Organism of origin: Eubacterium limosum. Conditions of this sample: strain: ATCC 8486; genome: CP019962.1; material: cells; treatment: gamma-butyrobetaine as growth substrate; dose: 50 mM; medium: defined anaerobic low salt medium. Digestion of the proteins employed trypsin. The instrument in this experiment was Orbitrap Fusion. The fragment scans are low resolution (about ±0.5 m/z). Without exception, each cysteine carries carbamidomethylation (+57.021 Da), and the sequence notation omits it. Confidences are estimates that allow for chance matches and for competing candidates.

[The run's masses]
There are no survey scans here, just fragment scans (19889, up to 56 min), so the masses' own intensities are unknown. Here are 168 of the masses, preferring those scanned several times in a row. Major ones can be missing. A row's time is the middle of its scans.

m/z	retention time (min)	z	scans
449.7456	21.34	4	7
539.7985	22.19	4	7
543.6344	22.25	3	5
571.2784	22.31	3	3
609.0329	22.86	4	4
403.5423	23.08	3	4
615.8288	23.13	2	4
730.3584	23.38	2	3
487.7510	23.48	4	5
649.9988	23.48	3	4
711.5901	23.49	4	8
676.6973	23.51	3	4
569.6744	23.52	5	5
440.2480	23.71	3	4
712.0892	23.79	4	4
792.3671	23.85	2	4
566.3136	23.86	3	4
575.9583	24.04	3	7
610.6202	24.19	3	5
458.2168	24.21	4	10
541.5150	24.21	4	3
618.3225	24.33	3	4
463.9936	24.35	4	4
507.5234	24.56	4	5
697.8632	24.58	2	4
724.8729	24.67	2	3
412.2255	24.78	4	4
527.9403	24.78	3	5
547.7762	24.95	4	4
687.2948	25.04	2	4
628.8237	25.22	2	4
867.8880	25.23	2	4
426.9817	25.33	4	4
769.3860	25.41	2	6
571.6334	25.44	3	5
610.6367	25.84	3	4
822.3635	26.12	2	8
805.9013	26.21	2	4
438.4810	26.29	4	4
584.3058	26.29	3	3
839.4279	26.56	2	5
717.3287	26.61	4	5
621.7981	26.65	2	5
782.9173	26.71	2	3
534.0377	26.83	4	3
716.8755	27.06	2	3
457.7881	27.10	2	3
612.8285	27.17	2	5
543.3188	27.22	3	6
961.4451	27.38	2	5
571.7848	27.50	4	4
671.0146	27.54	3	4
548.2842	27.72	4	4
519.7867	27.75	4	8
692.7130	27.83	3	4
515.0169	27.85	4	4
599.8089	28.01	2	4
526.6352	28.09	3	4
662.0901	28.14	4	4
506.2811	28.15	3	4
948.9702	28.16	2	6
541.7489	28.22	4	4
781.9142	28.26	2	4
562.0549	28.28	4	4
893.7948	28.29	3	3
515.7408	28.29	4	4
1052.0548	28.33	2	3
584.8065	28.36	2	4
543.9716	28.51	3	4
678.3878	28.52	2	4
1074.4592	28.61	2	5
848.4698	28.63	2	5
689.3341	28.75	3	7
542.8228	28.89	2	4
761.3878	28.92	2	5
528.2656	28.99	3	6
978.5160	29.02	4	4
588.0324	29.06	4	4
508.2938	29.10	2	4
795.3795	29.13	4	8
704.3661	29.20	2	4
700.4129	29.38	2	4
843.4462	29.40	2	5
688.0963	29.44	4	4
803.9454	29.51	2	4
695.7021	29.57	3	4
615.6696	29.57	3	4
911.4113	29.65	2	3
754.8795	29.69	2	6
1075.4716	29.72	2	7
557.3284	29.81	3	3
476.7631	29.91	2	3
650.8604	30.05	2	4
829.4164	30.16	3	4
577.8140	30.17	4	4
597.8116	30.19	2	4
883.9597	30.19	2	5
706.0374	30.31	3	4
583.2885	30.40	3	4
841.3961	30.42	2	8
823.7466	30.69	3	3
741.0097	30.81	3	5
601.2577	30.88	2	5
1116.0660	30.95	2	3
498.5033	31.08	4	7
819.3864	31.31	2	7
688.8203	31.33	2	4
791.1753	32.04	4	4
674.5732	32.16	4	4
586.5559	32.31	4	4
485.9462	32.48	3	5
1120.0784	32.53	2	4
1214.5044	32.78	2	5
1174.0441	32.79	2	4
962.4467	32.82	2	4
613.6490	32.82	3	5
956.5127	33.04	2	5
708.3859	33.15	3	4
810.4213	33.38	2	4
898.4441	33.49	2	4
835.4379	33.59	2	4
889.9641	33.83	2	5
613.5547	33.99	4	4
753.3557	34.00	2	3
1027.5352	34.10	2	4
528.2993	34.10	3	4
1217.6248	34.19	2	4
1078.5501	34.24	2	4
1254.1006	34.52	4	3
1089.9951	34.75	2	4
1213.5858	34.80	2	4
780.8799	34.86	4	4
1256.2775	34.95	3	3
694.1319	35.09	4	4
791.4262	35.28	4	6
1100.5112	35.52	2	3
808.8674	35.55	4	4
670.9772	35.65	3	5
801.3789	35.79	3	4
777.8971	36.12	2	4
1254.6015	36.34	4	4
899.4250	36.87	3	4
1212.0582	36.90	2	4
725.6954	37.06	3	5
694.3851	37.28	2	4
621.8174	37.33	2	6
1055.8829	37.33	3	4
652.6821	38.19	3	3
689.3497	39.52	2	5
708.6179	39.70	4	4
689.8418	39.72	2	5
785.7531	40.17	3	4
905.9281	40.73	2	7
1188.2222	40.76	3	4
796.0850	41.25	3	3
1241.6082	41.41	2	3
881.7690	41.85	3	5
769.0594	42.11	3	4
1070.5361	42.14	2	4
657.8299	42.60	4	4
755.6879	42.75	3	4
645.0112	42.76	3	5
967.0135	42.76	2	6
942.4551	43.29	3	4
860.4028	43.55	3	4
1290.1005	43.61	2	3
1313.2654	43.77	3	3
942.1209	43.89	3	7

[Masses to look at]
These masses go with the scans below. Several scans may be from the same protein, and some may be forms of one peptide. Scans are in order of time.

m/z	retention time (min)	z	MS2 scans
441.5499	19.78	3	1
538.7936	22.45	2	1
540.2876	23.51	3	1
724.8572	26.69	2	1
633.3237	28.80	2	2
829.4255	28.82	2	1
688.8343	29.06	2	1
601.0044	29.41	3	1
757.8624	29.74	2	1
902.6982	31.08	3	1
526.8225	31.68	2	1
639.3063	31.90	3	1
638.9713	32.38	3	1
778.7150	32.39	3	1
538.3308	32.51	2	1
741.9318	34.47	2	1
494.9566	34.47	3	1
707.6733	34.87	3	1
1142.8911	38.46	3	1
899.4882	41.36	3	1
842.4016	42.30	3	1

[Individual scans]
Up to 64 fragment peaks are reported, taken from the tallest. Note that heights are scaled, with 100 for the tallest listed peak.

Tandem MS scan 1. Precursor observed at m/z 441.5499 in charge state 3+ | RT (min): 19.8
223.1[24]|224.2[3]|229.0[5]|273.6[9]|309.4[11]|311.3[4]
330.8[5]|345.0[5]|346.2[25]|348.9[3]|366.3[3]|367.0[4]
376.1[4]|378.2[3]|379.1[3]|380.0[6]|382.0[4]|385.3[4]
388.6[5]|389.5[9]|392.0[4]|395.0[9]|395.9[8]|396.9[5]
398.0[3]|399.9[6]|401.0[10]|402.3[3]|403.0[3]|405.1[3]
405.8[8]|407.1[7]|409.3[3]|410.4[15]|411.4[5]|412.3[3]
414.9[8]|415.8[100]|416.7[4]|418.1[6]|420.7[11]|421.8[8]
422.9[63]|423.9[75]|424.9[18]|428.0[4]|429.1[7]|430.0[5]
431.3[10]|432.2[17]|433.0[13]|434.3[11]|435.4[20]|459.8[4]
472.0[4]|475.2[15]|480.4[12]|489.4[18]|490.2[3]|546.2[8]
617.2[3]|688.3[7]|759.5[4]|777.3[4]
Peptide call: EKVEGYAAEGNR
Confidence in the match: 90%
Alternative assignments: none found
Fragment annotation: b8-H2O++ 415.8 | y3+ 346.2 | b9++ 489.4 | y4+ 475.2 | b9-H2O++ 480.4 | y6++ 309.4 | b7++ 389.5 | y5++ 273.6 | y5+ 546.2 | b7+ 777.3 | y6+ 617.2

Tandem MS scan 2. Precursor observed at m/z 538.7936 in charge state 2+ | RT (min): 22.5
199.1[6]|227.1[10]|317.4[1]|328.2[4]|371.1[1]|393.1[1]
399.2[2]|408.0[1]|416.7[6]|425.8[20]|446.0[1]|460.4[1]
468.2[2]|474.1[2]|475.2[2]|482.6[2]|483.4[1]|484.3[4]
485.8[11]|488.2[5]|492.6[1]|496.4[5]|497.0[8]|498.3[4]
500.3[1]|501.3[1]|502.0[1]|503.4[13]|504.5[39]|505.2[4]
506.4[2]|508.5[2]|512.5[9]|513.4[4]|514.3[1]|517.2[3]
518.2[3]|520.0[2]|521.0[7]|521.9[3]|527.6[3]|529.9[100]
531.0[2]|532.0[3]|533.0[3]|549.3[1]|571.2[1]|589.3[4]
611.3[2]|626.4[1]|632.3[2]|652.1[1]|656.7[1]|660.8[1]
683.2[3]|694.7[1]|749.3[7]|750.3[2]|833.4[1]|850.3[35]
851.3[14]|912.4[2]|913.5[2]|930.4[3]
Peptide call: LLTCTGNAVK
Confidence in the match: 99%
Alternative assignments: none found
Fragment annotation: p-H2O++ 529.9 | y8+ 850.3 | y8++ 425.8 | y8+ isotope 851.3 | b2+ 227.1 | y7+ 749.3 | a2+ 199.1 | b3+ 328.2 | b9+ 930.4 | b9-H2O+ 912.4 | y7+ isotope 750.3

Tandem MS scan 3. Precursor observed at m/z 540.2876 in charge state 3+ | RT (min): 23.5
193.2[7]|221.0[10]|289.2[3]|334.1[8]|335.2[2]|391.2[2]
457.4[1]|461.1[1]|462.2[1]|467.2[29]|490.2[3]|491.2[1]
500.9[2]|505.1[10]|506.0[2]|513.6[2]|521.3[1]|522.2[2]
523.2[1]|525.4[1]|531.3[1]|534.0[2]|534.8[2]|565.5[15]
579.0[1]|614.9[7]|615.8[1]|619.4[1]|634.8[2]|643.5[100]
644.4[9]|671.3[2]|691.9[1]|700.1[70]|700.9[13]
Peptide call: GYIGVESNKPNAIEK
Confidence in the match: 99%
Alternative assignments: none found
Fragment annotation: y12++ 643.5 | y13++ 700.1 | y13+++ 467.2 | y10++ 565.5 | b2+ 221.0 | b3+ 334.1 | a2+ 193.2 | y11++ 614.9 | b5+ 490.2 | y9++ 500.9 | b4+ 391.2 | b5+ isotope 491.2

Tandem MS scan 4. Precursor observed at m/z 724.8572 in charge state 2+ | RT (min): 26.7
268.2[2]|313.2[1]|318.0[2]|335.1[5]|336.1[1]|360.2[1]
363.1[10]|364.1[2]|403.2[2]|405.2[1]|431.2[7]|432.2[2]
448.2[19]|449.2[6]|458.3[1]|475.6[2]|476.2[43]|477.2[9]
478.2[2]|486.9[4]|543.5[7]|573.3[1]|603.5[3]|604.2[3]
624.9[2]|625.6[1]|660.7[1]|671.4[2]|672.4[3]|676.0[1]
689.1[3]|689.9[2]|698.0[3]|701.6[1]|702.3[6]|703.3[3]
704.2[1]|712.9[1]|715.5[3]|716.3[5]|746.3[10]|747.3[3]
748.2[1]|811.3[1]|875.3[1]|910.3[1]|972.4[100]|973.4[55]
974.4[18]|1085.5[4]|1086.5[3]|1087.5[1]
Peptide call: GAAYIPEPSNCIR at M+1
Confidence in the match: 99%
Alternative assignments: none found
Fragment annotation: y8+ 972.4 | y8+ isotope 973.4 | b5+ 476.2 | y3+ 448.2 | b4+ 363.1 | y6+ 746.3 | b5+ isotope 477.2 | y3-NH3+ 431.2 | y9++ 543.5 | b7+ 702.3 | y3+ isotope 449.2 | a4+ 335.1 | y9+ 1085.5 | y8++ 486.9 | y6+ isotope 747.3 | y9+ isotope 1086.5 | p-H2O++ 715.5 | b7+ isotope 703.3 | y10++ 624.9 | b4+ isotope 364.1 | y3-NH3+ isotope 432.2

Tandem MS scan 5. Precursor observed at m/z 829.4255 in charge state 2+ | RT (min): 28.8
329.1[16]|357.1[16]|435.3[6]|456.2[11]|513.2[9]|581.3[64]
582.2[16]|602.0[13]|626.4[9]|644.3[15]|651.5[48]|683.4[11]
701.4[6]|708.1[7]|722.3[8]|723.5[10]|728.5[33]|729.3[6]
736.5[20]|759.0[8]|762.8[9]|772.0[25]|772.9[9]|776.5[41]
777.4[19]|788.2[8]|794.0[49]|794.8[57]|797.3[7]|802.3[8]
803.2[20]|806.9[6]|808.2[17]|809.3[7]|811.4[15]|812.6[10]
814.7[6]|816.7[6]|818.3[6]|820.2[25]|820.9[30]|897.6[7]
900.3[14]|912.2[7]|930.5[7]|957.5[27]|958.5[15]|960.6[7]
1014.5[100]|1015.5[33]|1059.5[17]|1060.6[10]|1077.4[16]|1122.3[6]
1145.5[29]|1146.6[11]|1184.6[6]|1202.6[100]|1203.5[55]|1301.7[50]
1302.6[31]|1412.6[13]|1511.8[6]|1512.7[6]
Peptide call: DAGIVGMGGATFPTHVK
Confidence in the match: 99%
Alternative assignments: none found
Fragment annotation: y10+ 1014.5 | y12+ 1202.6 | y5+ 581.3 | y12+ isotope 1203.5 | y13+ 1301.7 | y13++ 651.5 | y6+ 728.5 | y10+ isotope 1015.5 | y13+ isotope 1302.6 | y11+ 1145.5 | y9+ 957.5 | y16++ 772.0 | p-H2O++ 820.2 | y15++ 736.5 | b12-H2O+ 1059.5 | a4+ 329.1 | b12+ 1077.4 | b4+ 357.1 | y5+ isotope 582.2 | y9+ isotope 958.5 | y7-H2O+ or b10-H2O+ 811.4 | b7+ 644.3 | y8+ 900.3 | b15+ 1412.6 | y12++ 602.0 | b5+ 456.2 | b8-H2O+ 683.4 | y11+ isotope 1146.6 | b12-H2O+ isotope 1060.6 | b7-H2O+ 626.4 | b6+ 513.2 | b11-H2O+ 912.2 | y14++ 708.1 | b11+ 930.5 | y6+ isotope 729.3 | y12-H2O+ 1184.6 | b16+ 1511.8 | b8+ 701.4 | b16+ isotope 1512.7

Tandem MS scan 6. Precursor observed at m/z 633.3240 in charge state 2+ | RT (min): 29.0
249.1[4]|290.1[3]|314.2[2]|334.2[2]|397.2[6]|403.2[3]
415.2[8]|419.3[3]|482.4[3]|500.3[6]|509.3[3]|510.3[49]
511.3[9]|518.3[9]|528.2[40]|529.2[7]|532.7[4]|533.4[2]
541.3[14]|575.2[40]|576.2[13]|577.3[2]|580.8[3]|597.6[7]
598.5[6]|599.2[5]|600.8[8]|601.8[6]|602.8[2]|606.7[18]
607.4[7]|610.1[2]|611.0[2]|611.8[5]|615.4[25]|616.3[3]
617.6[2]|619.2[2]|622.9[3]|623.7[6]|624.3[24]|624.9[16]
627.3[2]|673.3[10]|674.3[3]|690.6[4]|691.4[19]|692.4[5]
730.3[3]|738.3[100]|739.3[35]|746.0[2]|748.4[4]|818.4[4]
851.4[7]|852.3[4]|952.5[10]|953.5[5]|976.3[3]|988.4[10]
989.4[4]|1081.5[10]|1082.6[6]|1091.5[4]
Peptide call: AIETIYGDIDR
Confidence in the match: 99%
Alternative assignments: none found
Fragment annotation: y6+ 738.3 | b5-H2O+ 510.3 | y5+ 575.2 | b5+ 528.2 | y6+ isotope 739.3 | p-H2O++ 624.3 | b6+ 691.4 | y9++ 541.3 | y5+ isotope 576.2 | b6-H2O+ 673.3 | y8+ 952.5 | y9+ 1081.5 | b5-H2O+ isotope 511.3 | y4+ 518.3 | b4+ 415.2 | y7+ 851.4 | b5+ isotope 529.2 | y9+ isotope 1082.6 | b4-H2O+ 397.2 | b6+ isotope 692.4 | y8+ isotope 953.5 | b7+ 748.4 | b10+ 1091.5 | y7+ isotope 852.3 | y2+ 290.1 | y3+ 403.2 | b6-H2O+ isotope 674.3 | b7-H2O+ 730.3 | b3+ 314.2

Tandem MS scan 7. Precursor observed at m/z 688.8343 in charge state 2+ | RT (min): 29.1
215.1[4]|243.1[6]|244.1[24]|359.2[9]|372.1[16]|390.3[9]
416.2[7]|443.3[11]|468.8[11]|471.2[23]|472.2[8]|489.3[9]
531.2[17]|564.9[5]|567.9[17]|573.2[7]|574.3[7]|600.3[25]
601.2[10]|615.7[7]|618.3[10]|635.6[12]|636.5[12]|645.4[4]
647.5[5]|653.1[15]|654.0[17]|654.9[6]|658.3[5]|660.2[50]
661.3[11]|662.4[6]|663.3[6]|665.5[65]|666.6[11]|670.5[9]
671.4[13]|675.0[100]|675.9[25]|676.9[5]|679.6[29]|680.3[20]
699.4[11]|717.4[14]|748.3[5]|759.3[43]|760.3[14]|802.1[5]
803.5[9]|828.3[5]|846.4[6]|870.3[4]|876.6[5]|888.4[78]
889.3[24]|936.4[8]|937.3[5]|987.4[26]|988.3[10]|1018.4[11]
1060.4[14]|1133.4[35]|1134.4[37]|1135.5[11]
Peptide call: ELFVEVEDGDPK
Confidence in the match: 99%
Alternative assignments: none found
Fragment annotation: y8+ 888.4 | y6+ 660.2 | y7+ 759.3 | y10+ 1134.4 | b10+ 1133.4 | p-H2O++ 679.6 | y9+ 987.4 | b5-H2O+ 600.3 | y2+ 244.1 | y8+ isotope 889.3 | b4-H2O+ 471.2 | y5+ 531.2 | y10++ 567.9 | b3-H2O+ 372.1 | y7+ isotope 760.3 | b6+ 717.4 | y10+ isotope 1135.5 | y6+ isotope 661.3 | b6-H2O+ 699.4 | b9+ 1018.4 | b5+ 618.3 | y9+ isotope 988.3 | b5-H2O+ isotope 601.2 | b4+ 489.3 | b3+ 390.3 | y3+ 359.2 | b4-H2O+ isotope 472.2 | y4+ 416.2 | b2+ 243.1 | b7+ 846.4 | b7-H2O+ 828.3 | a2+ 215.1 | y8-H2O+ 870.3

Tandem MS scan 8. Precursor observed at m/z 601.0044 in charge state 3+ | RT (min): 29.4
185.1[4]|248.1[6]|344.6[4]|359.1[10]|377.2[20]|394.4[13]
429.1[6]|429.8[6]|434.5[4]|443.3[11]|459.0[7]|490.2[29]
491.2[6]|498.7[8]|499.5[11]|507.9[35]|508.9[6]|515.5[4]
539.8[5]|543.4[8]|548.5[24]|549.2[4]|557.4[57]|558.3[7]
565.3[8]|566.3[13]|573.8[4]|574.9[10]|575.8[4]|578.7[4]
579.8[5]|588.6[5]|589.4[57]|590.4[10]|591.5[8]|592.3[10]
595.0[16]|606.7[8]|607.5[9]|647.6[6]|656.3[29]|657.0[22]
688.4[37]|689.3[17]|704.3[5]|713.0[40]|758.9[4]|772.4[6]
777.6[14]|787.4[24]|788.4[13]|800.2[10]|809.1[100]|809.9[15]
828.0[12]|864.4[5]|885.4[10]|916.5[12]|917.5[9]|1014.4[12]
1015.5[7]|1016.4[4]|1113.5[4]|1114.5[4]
Peptide call: AITEKDNIEVVVLETK
Confidence in the match: 99%
Alternative assignments: none found
Fragment annotation: y14++ 809.1 | y5+ 589.4 | b10++ 557.4 | b13++ 713.0 | y6+ 688.4 | b9++ 507.9 | b12++ 656.3 | y4+ 490.2 | y7+ 787.4 | b10-H2O++ 548.5 | y3+ 377.2 | y6+ isotope 689.3 | p-H2O+++ 595.0 | b14++ 777.6 | y7++ 394.4 | y7+ isotope 788.4 | b15++ 828.0 | b9+ 1014.4 | y8+ 916.5 | b8++ 443.3 | y5+ isotope 590.4 | b8+ 885.4 | y3-H2O+ 359.1 | b11++ 606.7 | b9-H2O++ 498.7 | b9+ isotope 1015.5 | y8++ 459.0 | y4+ isotope 491.2 | y2+ 248.1 | b7+ 772.4 | b10+ 1113.5 | b2+ 185.1 | y9++ 515.5

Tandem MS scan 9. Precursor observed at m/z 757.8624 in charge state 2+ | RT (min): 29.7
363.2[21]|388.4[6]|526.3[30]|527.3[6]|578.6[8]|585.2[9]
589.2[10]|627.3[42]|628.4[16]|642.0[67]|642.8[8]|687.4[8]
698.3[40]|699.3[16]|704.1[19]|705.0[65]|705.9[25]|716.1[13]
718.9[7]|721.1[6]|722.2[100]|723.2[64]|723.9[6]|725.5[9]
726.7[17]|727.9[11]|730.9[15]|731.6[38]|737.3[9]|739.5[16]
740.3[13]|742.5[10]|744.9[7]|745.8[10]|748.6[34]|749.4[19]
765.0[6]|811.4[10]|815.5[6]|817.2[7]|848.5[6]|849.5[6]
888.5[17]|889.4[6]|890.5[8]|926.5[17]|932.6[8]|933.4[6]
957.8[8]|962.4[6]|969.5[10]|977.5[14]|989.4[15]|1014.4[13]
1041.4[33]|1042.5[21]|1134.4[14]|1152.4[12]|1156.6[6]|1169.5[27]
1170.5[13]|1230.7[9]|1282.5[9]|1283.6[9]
Peptide call: TMLQDDLATYSTR
Confidence in the match: 99%
Alternative assignments: none found
Fragment annotation: y11++ 642.0 | y5+ 627.3 | y6+ 698.3 | p-H2O++ 748.6 | y9+ 1041.4 | y4+ 526.3 | y10+ 1169.5 | y3+ 363.2 | y9+ isotope 1042.5 | y8+ 926.5 | b8+ 888.5 | y6+ isotope 699.3 | y5+ isotope 628.4 | b9+ 989.4 | b10-H2O+ 1134.4 | y10+ isotope 1170.5 | b10+ 1152.4 | b5+ 589.2 | y7+ 811.4 | y10++ 585.2 | y11+ 1282.5 | b7+ 817.2 | y4+ isotope 527.3 | b8+ isotope 889.4

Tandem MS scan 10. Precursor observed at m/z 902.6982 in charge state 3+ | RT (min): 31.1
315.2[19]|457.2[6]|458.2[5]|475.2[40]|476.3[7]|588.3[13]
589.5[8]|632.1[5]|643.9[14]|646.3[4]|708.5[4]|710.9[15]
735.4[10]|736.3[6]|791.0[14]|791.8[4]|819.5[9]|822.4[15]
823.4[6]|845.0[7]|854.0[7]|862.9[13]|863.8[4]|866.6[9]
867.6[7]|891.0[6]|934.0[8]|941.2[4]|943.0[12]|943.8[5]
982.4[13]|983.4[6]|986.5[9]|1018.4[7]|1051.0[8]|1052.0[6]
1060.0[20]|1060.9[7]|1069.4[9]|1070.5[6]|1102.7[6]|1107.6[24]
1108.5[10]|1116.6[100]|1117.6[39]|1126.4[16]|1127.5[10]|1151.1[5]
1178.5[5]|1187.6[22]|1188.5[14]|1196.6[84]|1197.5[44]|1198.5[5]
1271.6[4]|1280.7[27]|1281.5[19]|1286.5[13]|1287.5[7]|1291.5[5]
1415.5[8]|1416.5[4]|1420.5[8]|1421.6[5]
Peptide call: CEEYHALDCIECGSCSFICPAK
Confidence in the match: 99%
Alternative assignments: none found
Fragment annotation: b18++ 1116.6 | b19++ 1196.6 | y4+ 475.2 | b21++ 1280.7 | b18-H2O++ 1107.6 | b19-H2O++ 1187.6 | b17++ 1060.0 | y3+ 315.2 | y10+ 1126.4 | b11++ 710.9 | y7+ 822.4 | b12++ 791.0 | y11++ 643.9 | y11+ 1286.5 | b14++ 862.9 | y8+ 982.4 | y5+ 588.3 | b15++ 943.0 | y10+ isotope 1127.5 | y6+ 735.4 | b13++ 819.5 | y9+ 1069.4 | b16++ 986.5 | b11+ 1420.5 | y12+ 1415.5 | b17-H2O++ 1051.0 | b14-H2O++ 854.0 | y11+ isotope 1287.5 | y4+ isotope 476.3 | b8+ 1018.4 | y14++ 845.0 | y7+ isotope 823.4 | y4-H2O+ 457.2 | y6+ isotope 736.3 | y8+ isotope 983.4 | y9+ isotope 1070.5 | b11+ isotope 1421.6 | b10+ 1291.5 | b9+ 1178.5 | y12+ isotope 1416.5 | b21-H2O++ 1271.6 | y12++ 708.5 | b10++ 646.3

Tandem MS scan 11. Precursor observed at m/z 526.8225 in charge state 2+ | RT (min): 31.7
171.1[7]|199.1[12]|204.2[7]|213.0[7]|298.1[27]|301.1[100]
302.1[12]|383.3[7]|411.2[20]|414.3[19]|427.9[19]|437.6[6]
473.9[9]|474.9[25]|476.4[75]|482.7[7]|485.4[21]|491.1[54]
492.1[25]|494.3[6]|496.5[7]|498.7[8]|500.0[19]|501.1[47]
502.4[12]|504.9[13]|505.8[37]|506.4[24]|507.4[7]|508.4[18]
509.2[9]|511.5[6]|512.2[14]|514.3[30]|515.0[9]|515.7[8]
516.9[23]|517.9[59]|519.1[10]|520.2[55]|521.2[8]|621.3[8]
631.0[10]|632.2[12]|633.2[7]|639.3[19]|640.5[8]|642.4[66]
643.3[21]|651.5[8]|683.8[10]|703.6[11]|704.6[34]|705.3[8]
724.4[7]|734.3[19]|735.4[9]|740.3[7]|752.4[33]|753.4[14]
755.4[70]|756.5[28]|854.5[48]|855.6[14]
Peptide call: TPVLDLLPGK
Confidence in the match: 99%
Alternative assignments: none found
Fragment annotation: y3+ 301.1 | y9++ 476.4 | y7+ 755.4 | y6+ 642.4 | p-H2O++ 517.9 | y8+ 854.5 | b7+ 752.4 | y7+ isotope 756.5 | b3+ 298.1 | y6+ isotope 643.3 | b4+ 411.2 | y4+ 414.3 | y8++ 427.9 | b6+ 639.3 | b7-H2O+ 734.3 | b7+ isotope 753.4 | y8+ isotope 855.6 | b2+ 199.1 | b7-H2O+ isotope 735.4 | b6-H2O+ 621.3 | a2+ 171.1 | a7+ 724.4 | a4+ 383.3 | y2+ 204.2

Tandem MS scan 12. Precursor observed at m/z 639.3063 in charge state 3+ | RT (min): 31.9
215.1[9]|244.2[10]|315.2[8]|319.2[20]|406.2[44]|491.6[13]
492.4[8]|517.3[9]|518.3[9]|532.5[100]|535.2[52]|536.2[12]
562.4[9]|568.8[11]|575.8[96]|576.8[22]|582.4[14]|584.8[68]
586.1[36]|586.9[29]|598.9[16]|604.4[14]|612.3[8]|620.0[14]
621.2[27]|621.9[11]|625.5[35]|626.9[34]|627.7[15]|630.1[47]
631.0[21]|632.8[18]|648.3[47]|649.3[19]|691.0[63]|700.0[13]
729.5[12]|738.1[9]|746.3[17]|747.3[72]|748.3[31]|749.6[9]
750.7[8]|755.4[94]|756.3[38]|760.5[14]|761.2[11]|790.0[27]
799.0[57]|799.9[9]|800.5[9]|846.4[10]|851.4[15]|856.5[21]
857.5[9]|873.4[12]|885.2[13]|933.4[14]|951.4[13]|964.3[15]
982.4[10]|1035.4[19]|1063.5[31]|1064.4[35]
Peptide call: AHPN(deam)GEMIMSVVIESDGK at M+1
Confidence in the match: 90%
Alternative assignments: none found
Fragment annotation: b11-H2O++ 575.8 | b14++ 755.4 | y7+ 747.3 | b11++ 584.8 | b13++ 691.0 | b15++ 799.0 | y5+ 535.2 | y6+ 648.3 | y4+ 406.2 | y10+ 1064.4 | b12-H2O++ 625.5 | y7+ isotope 748.3 | b15-H2O++ 790.0 | b16++ 856.5 | y3+ 319.2 | y6+ isotope 649.3 | b14-H2O++ 746.3 | b8+ 851.4 | y9+ 933.4 | b9++ 491.6 | b17++ 885.2 | y5+ isotope 536.2 | b9+ 982.4 | y8+ 846.4 | y5-H2O+ 517.3

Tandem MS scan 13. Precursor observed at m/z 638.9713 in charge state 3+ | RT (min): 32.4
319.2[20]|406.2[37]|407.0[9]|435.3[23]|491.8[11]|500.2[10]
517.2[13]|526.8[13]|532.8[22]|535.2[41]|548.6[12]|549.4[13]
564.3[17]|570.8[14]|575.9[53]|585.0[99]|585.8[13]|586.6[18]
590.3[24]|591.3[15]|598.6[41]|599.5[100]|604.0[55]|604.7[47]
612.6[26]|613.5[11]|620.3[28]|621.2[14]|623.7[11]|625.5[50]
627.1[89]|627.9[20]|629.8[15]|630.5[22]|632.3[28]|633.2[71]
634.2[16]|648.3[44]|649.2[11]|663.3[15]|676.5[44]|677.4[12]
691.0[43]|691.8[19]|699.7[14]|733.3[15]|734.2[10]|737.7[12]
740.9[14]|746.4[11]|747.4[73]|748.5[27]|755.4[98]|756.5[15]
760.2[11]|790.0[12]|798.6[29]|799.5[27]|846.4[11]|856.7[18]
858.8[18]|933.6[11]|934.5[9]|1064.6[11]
Peptide call: AHPN(deam)GEMIMSVVIESDGK
Confidence in the match: 75%
Alternative assignments: none found
Fragment annotation: b11++ 585.0 | b14++ 755.4 | y7+ 747.4 | p-H2O+++ 633.2 | b11-H2O++ 575.9 | b12-H2O++ 625.5 | y6+ 648.3 | b13++ 691.0 | y5+ 535.2 | y4+ 406.2 | y7+ isotope 748.5 | y10++ 532.8 | y3+ 319.2 | b16++ 856.7 | y5-H2O+ 517.2 | b15-H2O++ 790.0 | y6+ isotope 649.2 | y10+ 1064.6 | y8+ 846.4 | b9++ 491.8 | y9+ 933.6 | y4+ isotope 407.0

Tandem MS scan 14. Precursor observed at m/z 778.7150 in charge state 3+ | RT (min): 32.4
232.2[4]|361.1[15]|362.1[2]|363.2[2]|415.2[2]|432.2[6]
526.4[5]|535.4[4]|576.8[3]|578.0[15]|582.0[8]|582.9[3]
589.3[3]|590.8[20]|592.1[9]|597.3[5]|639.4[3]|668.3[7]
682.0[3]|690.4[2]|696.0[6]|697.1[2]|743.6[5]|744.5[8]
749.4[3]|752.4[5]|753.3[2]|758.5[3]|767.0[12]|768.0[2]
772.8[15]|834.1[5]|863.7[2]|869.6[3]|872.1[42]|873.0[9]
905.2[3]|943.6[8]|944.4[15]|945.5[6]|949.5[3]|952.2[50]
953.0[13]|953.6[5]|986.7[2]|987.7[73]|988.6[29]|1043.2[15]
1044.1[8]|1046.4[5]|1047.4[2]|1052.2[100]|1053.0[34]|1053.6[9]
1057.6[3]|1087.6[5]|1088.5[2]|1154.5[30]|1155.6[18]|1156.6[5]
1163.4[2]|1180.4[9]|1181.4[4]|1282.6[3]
Peptide call: CAEACPIHLQPLYLAAYSEK
Confidence in the match: 99%
Alternative assignments: none found
Fragment annotation: y18++ or b9+ 1052.2 | y17++ 987.7 | y16++ 952.2 | y15++ 872.1 | y10+ 1154.5 | b10++ 590.8 | y10+ isotope 1155.6 | y8+ 944.4 | y10++ 578.0 | b3+ 361.1 | p-H2O+++ 772.8 | y18-H2O++ 1043.2 | y13++ 767.0 | b10+ 1180.4 | b10-H2O++ or y15+++ 582.0 | y6+ 668.3 | y8+ isotope 945.5 | b4+ 432.2 | y19++ 1087.6 | y5+ 597.3 | b14++ 834.1 | b10+ isotope 1181.4 | b2+ 232.2 | b15++ 869.6 | y11+ 1282.6 | b11++ 639.4 | b16++ 905.2 | y9+ 1057.6 | y3+ 363.2 | b17++ 986.7 | b3+ isotope 362.1

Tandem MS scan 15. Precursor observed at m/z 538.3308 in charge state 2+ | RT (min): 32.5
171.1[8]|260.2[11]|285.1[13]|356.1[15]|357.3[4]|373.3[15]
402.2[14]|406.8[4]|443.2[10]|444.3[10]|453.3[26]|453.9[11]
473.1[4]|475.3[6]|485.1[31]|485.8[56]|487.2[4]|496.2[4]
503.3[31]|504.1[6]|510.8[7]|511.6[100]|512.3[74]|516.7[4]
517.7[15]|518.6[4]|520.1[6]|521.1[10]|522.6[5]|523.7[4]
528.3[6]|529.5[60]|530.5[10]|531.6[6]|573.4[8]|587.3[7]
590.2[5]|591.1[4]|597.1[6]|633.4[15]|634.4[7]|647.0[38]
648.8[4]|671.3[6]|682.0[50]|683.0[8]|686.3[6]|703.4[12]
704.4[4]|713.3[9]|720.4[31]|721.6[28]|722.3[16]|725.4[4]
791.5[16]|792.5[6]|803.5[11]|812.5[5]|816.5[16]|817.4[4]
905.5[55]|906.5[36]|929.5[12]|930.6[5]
Peptide call: GINASFIILK
Confidence in the match: 50%
Alternative assignments: GINASFILLK (confidence 50%)
Fragment annotation (first sequence): p-H2O++ 529.5 | y8+ 905.5 | y8+ isotope 906.5 | y6+ 720.4 | y8++ 453.3 | b8+ 816.5 | y7+ 791.5 | b4+ 356.1 | y3+ 373.3 | y5+ 633.4 | b3+ 285.1 | b7+ or y6-NH3+ 703.4 | b9+ 929.5 | y2+ 260.2 | y8-H2O++ 444.3 | b5+ 443.2 | b2+ 171.1 | y5+ isotope 634.4 | b7-NH3+ 686.3 | y7+ isotope 792.5 | b9+ isotope 930.6 | b6+ 590.2 | b8+ isotope 817.4 | b4+ isotope 357.3

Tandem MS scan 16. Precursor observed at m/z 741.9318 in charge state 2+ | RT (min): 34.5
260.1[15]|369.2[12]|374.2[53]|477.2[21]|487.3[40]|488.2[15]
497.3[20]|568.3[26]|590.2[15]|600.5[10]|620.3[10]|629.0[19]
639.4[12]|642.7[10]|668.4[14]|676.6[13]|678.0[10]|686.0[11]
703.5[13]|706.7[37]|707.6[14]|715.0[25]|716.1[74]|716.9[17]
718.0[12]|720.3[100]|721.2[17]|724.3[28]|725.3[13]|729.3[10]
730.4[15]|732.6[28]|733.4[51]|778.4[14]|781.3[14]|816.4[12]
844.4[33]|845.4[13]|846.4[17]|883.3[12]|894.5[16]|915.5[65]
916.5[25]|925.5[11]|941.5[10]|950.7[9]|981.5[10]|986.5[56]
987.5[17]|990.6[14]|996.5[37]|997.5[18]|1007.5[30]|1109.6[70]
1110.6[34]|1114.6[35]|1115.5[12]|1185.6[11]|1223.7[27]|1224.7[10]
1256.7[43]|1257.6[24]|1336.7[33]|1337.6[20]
Peptide call: IIAAQAADELLNIK
Confidence in the match: 99%
Alternative assignments: none found
Fragment annotation: b11+ 1109.6 | y8+ 915.5 | y9+ 986.5 | y3+ 374.2 | y12+ 1256.7 | y4+ 487.3 | b10+ 996.5 | y10+ 1114.6 | b11+ isotope 1110.6 | b13+ 1336.7 | y7+ 844.4 | b12+ 1223.7 | b6+ 568.3 | y8+ isotope 916.5 | y12+ isotope 1257.6 | b13+ isotope 1337.6 | b5+ 497.3 | y12++ 629.0 | b10+ isotope 997.5 | y9+ isotope 987.5 | y2+ 260.1 | y4+ isotope 488.2 | y7+ isotope 845.4 | b9+ 883.3 | b7+ 639.4 | b4+ 369.2 | y10+ isotope 1115.5 | y11+ 1185.6 | y5+ 600.5 | b12+ isotope 1224.7

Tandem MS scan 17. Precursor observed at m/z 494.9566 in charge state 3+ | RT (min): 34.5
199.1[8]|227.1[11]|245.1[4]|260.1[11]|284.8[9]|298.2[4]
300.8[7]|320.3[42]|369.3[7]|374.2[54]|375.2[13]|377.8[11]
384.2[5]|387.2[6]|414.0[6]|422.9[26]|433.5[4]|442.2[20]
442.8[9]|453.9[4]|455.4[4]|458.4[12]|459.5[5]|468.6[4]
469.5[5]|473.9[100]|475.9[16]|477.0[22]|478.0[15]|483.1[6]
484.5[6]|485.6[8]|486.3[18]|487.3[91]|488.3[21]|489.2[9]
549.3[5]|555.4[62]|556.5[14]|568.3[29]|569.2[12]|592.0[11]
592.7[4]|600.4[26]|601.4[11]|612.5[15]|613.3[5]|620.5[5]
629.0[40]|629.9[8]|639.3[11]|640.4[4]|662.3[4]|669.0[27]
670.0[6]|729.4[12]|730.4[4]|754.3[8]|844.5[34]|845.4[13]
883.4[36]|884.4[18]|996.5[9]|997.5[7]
The same neutral mass as scan 16, at another charge and at about the same time. The peaks in common include that scan's b9+, b10+, y2+, y3+, y4+, y5+, y7+ and y12++.
Peptide call: IIAAQAADELLNIK
Confidence in the match: 99%
Alternative assignments: none found
Fragment annotation: y4+ 487.3 | b11++ 555.4 | y3+ 374.2 | b7++ 320.3 | y12++ 629.0 | b9+ 883.4 | y7+ 844.5 | b6+ 568.3 | b13++ 669.0 | y7++ 422.9 | y5+ 600.4 | y4+ isotope 488.3 | b9++ 442.2 | b9+ isotope 884.4 | b12++ 612.5 | y7+ isotope 845.4 | y3+ isotope 375.2 | y6+ 729.4 | b6+ isotope 569.2 | y8++ 458.4 | y2+ 260.1 | b7+ 639.3 | b2+ 227.1 | b8++ 377.8 | y5+ isotope 601.4 | b10+ 996.5 | b6++ 284.8 | b8+ 754.3 | a2+ 199.1 | b10+ isotope 997.5 | y5++ 300.8 | b4+ 369.3 | b3+ 298.2 | y6+ isotope 730.4 | b7+ isotope 640.4

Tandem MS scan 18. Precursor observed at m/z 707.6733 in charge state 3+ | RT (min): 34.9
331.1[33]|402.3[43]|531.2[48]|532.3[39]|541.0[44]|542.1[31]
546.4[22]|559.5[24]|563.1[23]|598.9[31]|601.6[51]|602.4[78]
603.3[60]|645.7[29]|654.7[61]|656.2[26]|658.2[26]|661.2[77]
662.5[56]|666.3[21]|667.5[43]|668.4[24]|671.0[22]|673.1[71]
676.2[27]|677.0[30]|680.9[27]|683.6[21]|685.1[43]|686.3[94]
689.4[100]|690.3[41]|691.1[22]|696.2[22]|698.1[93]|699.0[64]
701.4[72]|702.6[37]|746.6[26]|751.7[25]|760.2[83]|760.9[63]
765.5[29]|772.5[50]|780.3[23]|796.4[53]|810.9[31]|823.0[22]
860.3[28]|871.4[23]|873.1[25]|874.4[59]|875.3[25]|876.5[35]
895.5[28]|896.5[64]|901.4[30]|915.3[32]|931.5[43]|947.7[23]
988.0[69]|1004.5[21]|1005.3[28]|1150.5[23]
Peptide call: NCVDATTLETDEAVAEAALK
Confidence in the match: 99%
Alternative assignments: none found
Fragment annotation: b14++ 760.2 | y6+ 602.4 | b6+ 661.2 | y7+ 701.4 | b19++ 988.0 | y17++ 874.4 | y8+ 772.5 | y5+ 531.2 | y4+ 402.3 | b18++ 931.5 | y7+ isotope 702.6 | y3+ 331.1 | y9+ 901.4 | b16++ 860.3 | y11++ 559.5 | b12-H2O++ 666.3 | b9+ 1004.5

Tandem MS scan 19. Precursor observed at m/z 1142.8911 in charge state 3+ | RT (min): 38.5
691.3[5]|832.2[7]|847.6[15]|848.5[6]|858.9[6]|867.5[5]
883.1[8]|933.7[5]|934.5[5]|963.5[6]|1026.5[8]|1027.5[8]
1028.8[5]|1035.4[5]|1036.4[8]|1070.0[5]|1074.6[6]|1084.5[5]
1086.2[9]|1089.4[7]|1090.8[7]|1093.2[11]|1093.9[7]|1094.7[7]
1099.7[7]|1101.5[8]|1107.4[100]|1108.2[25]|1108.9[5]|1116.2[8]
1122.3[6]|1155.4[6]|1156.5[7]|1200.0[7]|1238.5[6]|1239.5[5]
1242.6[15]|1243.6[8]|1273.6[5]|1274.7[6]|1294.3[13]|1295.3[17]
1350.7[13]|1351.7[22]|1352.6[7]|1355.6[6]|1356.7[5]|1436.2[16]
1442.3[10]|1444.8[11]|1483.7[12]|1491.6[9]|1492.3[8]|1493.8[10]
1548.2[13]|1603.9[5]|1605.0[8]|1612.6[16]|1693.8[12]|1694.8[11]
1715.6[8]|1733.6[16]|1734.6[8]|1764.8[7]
Peptide call: EYGDDELISHNPEYAPIQISEFSTFVIQGK
Confidence in the match: 99%
Alternative assignments: none found
Fragment annotation: b15+ 1733.6 | b28++ 1612.6 | y15++ 847.6 | y11+ 1242.6 | b27++ 1548.2 | y23-H2O++ 1294.3 | y24-H2O++ 1350.7 | y13+ 1483.7 | y15+ 1693.8 | b19++ 1093.2 | y15+ isotope 1694.8 | b25++ 1442.3 | b26++ 1491.6 | y11+ isotope 1243.6 | b18++ 1036.4 | b15-H2O+ 1715.6 | b15+ isotope 1734.6 | y16++ 883.1 | y9+ 1026.5 | y16+ 1764.8 | y12+ 1355.6 | y10+ 1155.4 | b22++ 1274.7 | y12+ isotope 1356.7 | b11+ 1273.6 | y6+ 691.3 | b15++ 867.5

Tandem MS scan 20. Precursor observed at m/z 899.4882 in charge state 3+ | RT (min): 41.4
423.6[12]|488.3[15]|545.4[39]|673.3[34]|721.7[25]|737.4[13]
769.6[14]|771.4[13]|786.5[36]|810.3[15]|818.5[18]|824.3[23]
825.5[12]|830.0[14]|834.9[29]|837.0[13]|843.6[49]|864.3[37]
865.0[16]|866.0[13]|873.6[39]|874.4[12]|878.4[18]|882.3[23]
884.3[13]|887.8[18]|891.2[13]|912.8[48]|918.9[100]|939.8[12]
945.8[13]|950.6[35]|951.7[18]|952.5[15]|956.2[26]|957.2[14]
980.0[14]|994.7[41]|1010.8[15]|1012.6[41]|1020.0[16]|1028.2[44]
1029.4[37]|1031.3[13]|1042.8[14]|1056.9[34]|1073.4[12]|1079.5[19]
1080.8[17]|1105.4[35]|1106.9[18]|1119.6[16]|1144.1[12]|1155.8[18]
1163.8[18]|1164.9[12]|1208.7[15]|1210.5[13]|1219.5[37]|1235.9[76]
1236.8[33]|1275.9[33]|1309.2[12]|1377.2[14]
Peptide call: LIPVLAETLEECSNVEIIQGDILK
Confidence in the match: 99%
Alternative assignments: none found
Fragment annotation: y22++ 1235.9 | b18++ 1012.6 | y5+ 545.4 | y15++ 873.6 | b22++ 1219.5 | y7+ 786.5 | b9+ 950.6 | b20++ 1105.4 | y6+ 673.3 | b23++ 1275.9 | b15++ 834.9 | b17++ 956.2 | b10+ 1079.5 | b9+ isotope 951.7 | y15-H2O++ 865.0 | b11+ 1208.7 | y4+ 488.3

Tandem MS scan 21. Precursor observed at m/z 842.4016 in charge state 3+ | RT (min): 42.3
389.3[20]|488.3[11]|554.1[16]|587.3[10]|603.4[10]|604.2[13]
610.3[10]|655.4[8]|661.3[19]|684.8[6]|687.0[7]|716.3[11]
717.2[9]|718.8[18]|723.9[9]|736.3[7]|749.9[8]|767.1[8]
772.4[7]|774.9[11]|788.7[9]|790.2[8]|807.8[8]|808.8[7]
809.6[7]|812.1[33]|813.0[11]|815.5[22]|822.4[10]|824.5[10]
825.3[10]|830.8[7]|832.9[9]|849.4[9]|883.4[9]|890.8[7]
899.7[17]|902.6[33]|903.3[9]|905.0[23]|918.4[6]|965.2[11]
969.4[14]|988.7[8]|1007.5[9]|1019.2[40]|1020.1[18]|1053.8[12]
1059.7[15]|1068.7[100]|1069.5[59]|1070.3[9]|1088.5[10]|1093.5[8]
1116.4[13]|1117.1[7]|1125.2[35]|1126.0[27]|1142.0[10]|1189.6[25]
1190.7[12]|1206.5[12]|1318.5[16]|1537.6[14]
Peptide call: unassigned

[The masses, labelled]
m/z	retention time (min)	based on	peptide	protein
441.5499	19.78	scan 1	EKVEGYAAEGNR	ATPase P (A0AAC9W331)
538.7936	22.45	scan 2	LLTCTGNAVK	rnfC
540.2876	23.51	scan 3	GYIGVESNKPNAIEK	rnfC
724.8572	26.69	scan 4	GAAYIPEPSNCIR at M+1	rnfC
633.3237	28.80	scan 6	AIETIYGDIDR	Cyclic-di-AMP phosphodiesterase (A0AAC9QRZ0)
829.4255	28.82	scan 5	DAGIVGMGGATFPTHVK	rnfC
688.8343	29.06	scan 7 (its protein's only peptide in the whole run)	ELFVEVEDGDPK	Uncharacterized protein (A0AAC9QTG5) (rests on one peptide)
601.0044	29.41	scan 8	AITEKDNIEVVVLETK	rnfC
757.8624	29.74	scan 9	TMLQDDLATYSTR	Cyclic-di-AMP phosphodiesterase (A0AAC9QRZ0)
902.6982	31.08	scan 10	CEEYHALDCIECGSCSFICPAK	rnfC
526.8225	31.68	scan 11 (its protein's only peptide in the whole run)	TPVLDLLPGK	Lipoprotein (A0AAC9QWM8) (rests on one peptide)
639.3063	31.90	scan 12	AHPN(deam)GEMIMSVVIESDGK at M+1	rnfC
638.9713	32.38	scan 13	AHPN(deam)GEMIMSVVIESDGK (uncertain)	rnfC, if the peptide is right
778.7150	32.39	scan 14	CAEACPIHLQPLYLAAYSEK	rnfC
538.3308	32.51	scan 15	GINASFIILK (I or L uncertain)	Cyclic-di-AMP phosphodiesterase (A0AAC9QRZ0)
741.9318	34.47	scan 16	IIAAQAADELLNIK	Cyclic-di-AMP phosphodiesterase (A0AAC9QRZ0)
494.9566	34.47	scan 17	IIAAQAADELLNIK	Cyclic-di-AMP phosphodiesterase (A0AAC9QRZ0)
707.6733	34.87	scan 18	NCVDATTLETDEAVAEAALK	ATPase P (A0AAC9W331)
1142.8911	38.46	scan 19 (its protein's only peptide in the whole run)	EYGDDELISHNPEYAPIQISEFSTFVIQGK	HTH cro/C1-type domain-containing protein (A0AAC9QUR5) (rests on one peptide)
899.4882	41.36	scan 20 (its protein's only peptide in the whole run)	LIPVLAETLEECSNVEIIQGDILK	rsmA (rests on one peptide)
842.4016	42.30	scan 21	not assigned	-

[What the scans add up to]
- Scans 1 and 18: 2 peptides of ATPase P (B2M23_12270, A0AAC9W331). These scans cover residues 402-413 and 489-508 of its 795 residues.
- Scans 2, 3, 4, 5, 8, 10, 12 and 14: 8 peptides of Ion-translocating oxidoreductase complex subunit C (rnfC, A0AAC9QXY9). These scans cover residues 91-108, 135-151, 204-218, 222-237, 291-300, 361-373, 377-396 and 402-423 of its 446 residues. Scan 13 may belong here too.
- Scans 6, 9, 15, 16 and 17: 4 peptides of Cyclic-di-AMP phosphodiesterase (B2M23_03060, A0AAC9QRZ0). These scans cover residues 58-68, 532-544 and 572-595 of its 659 residues.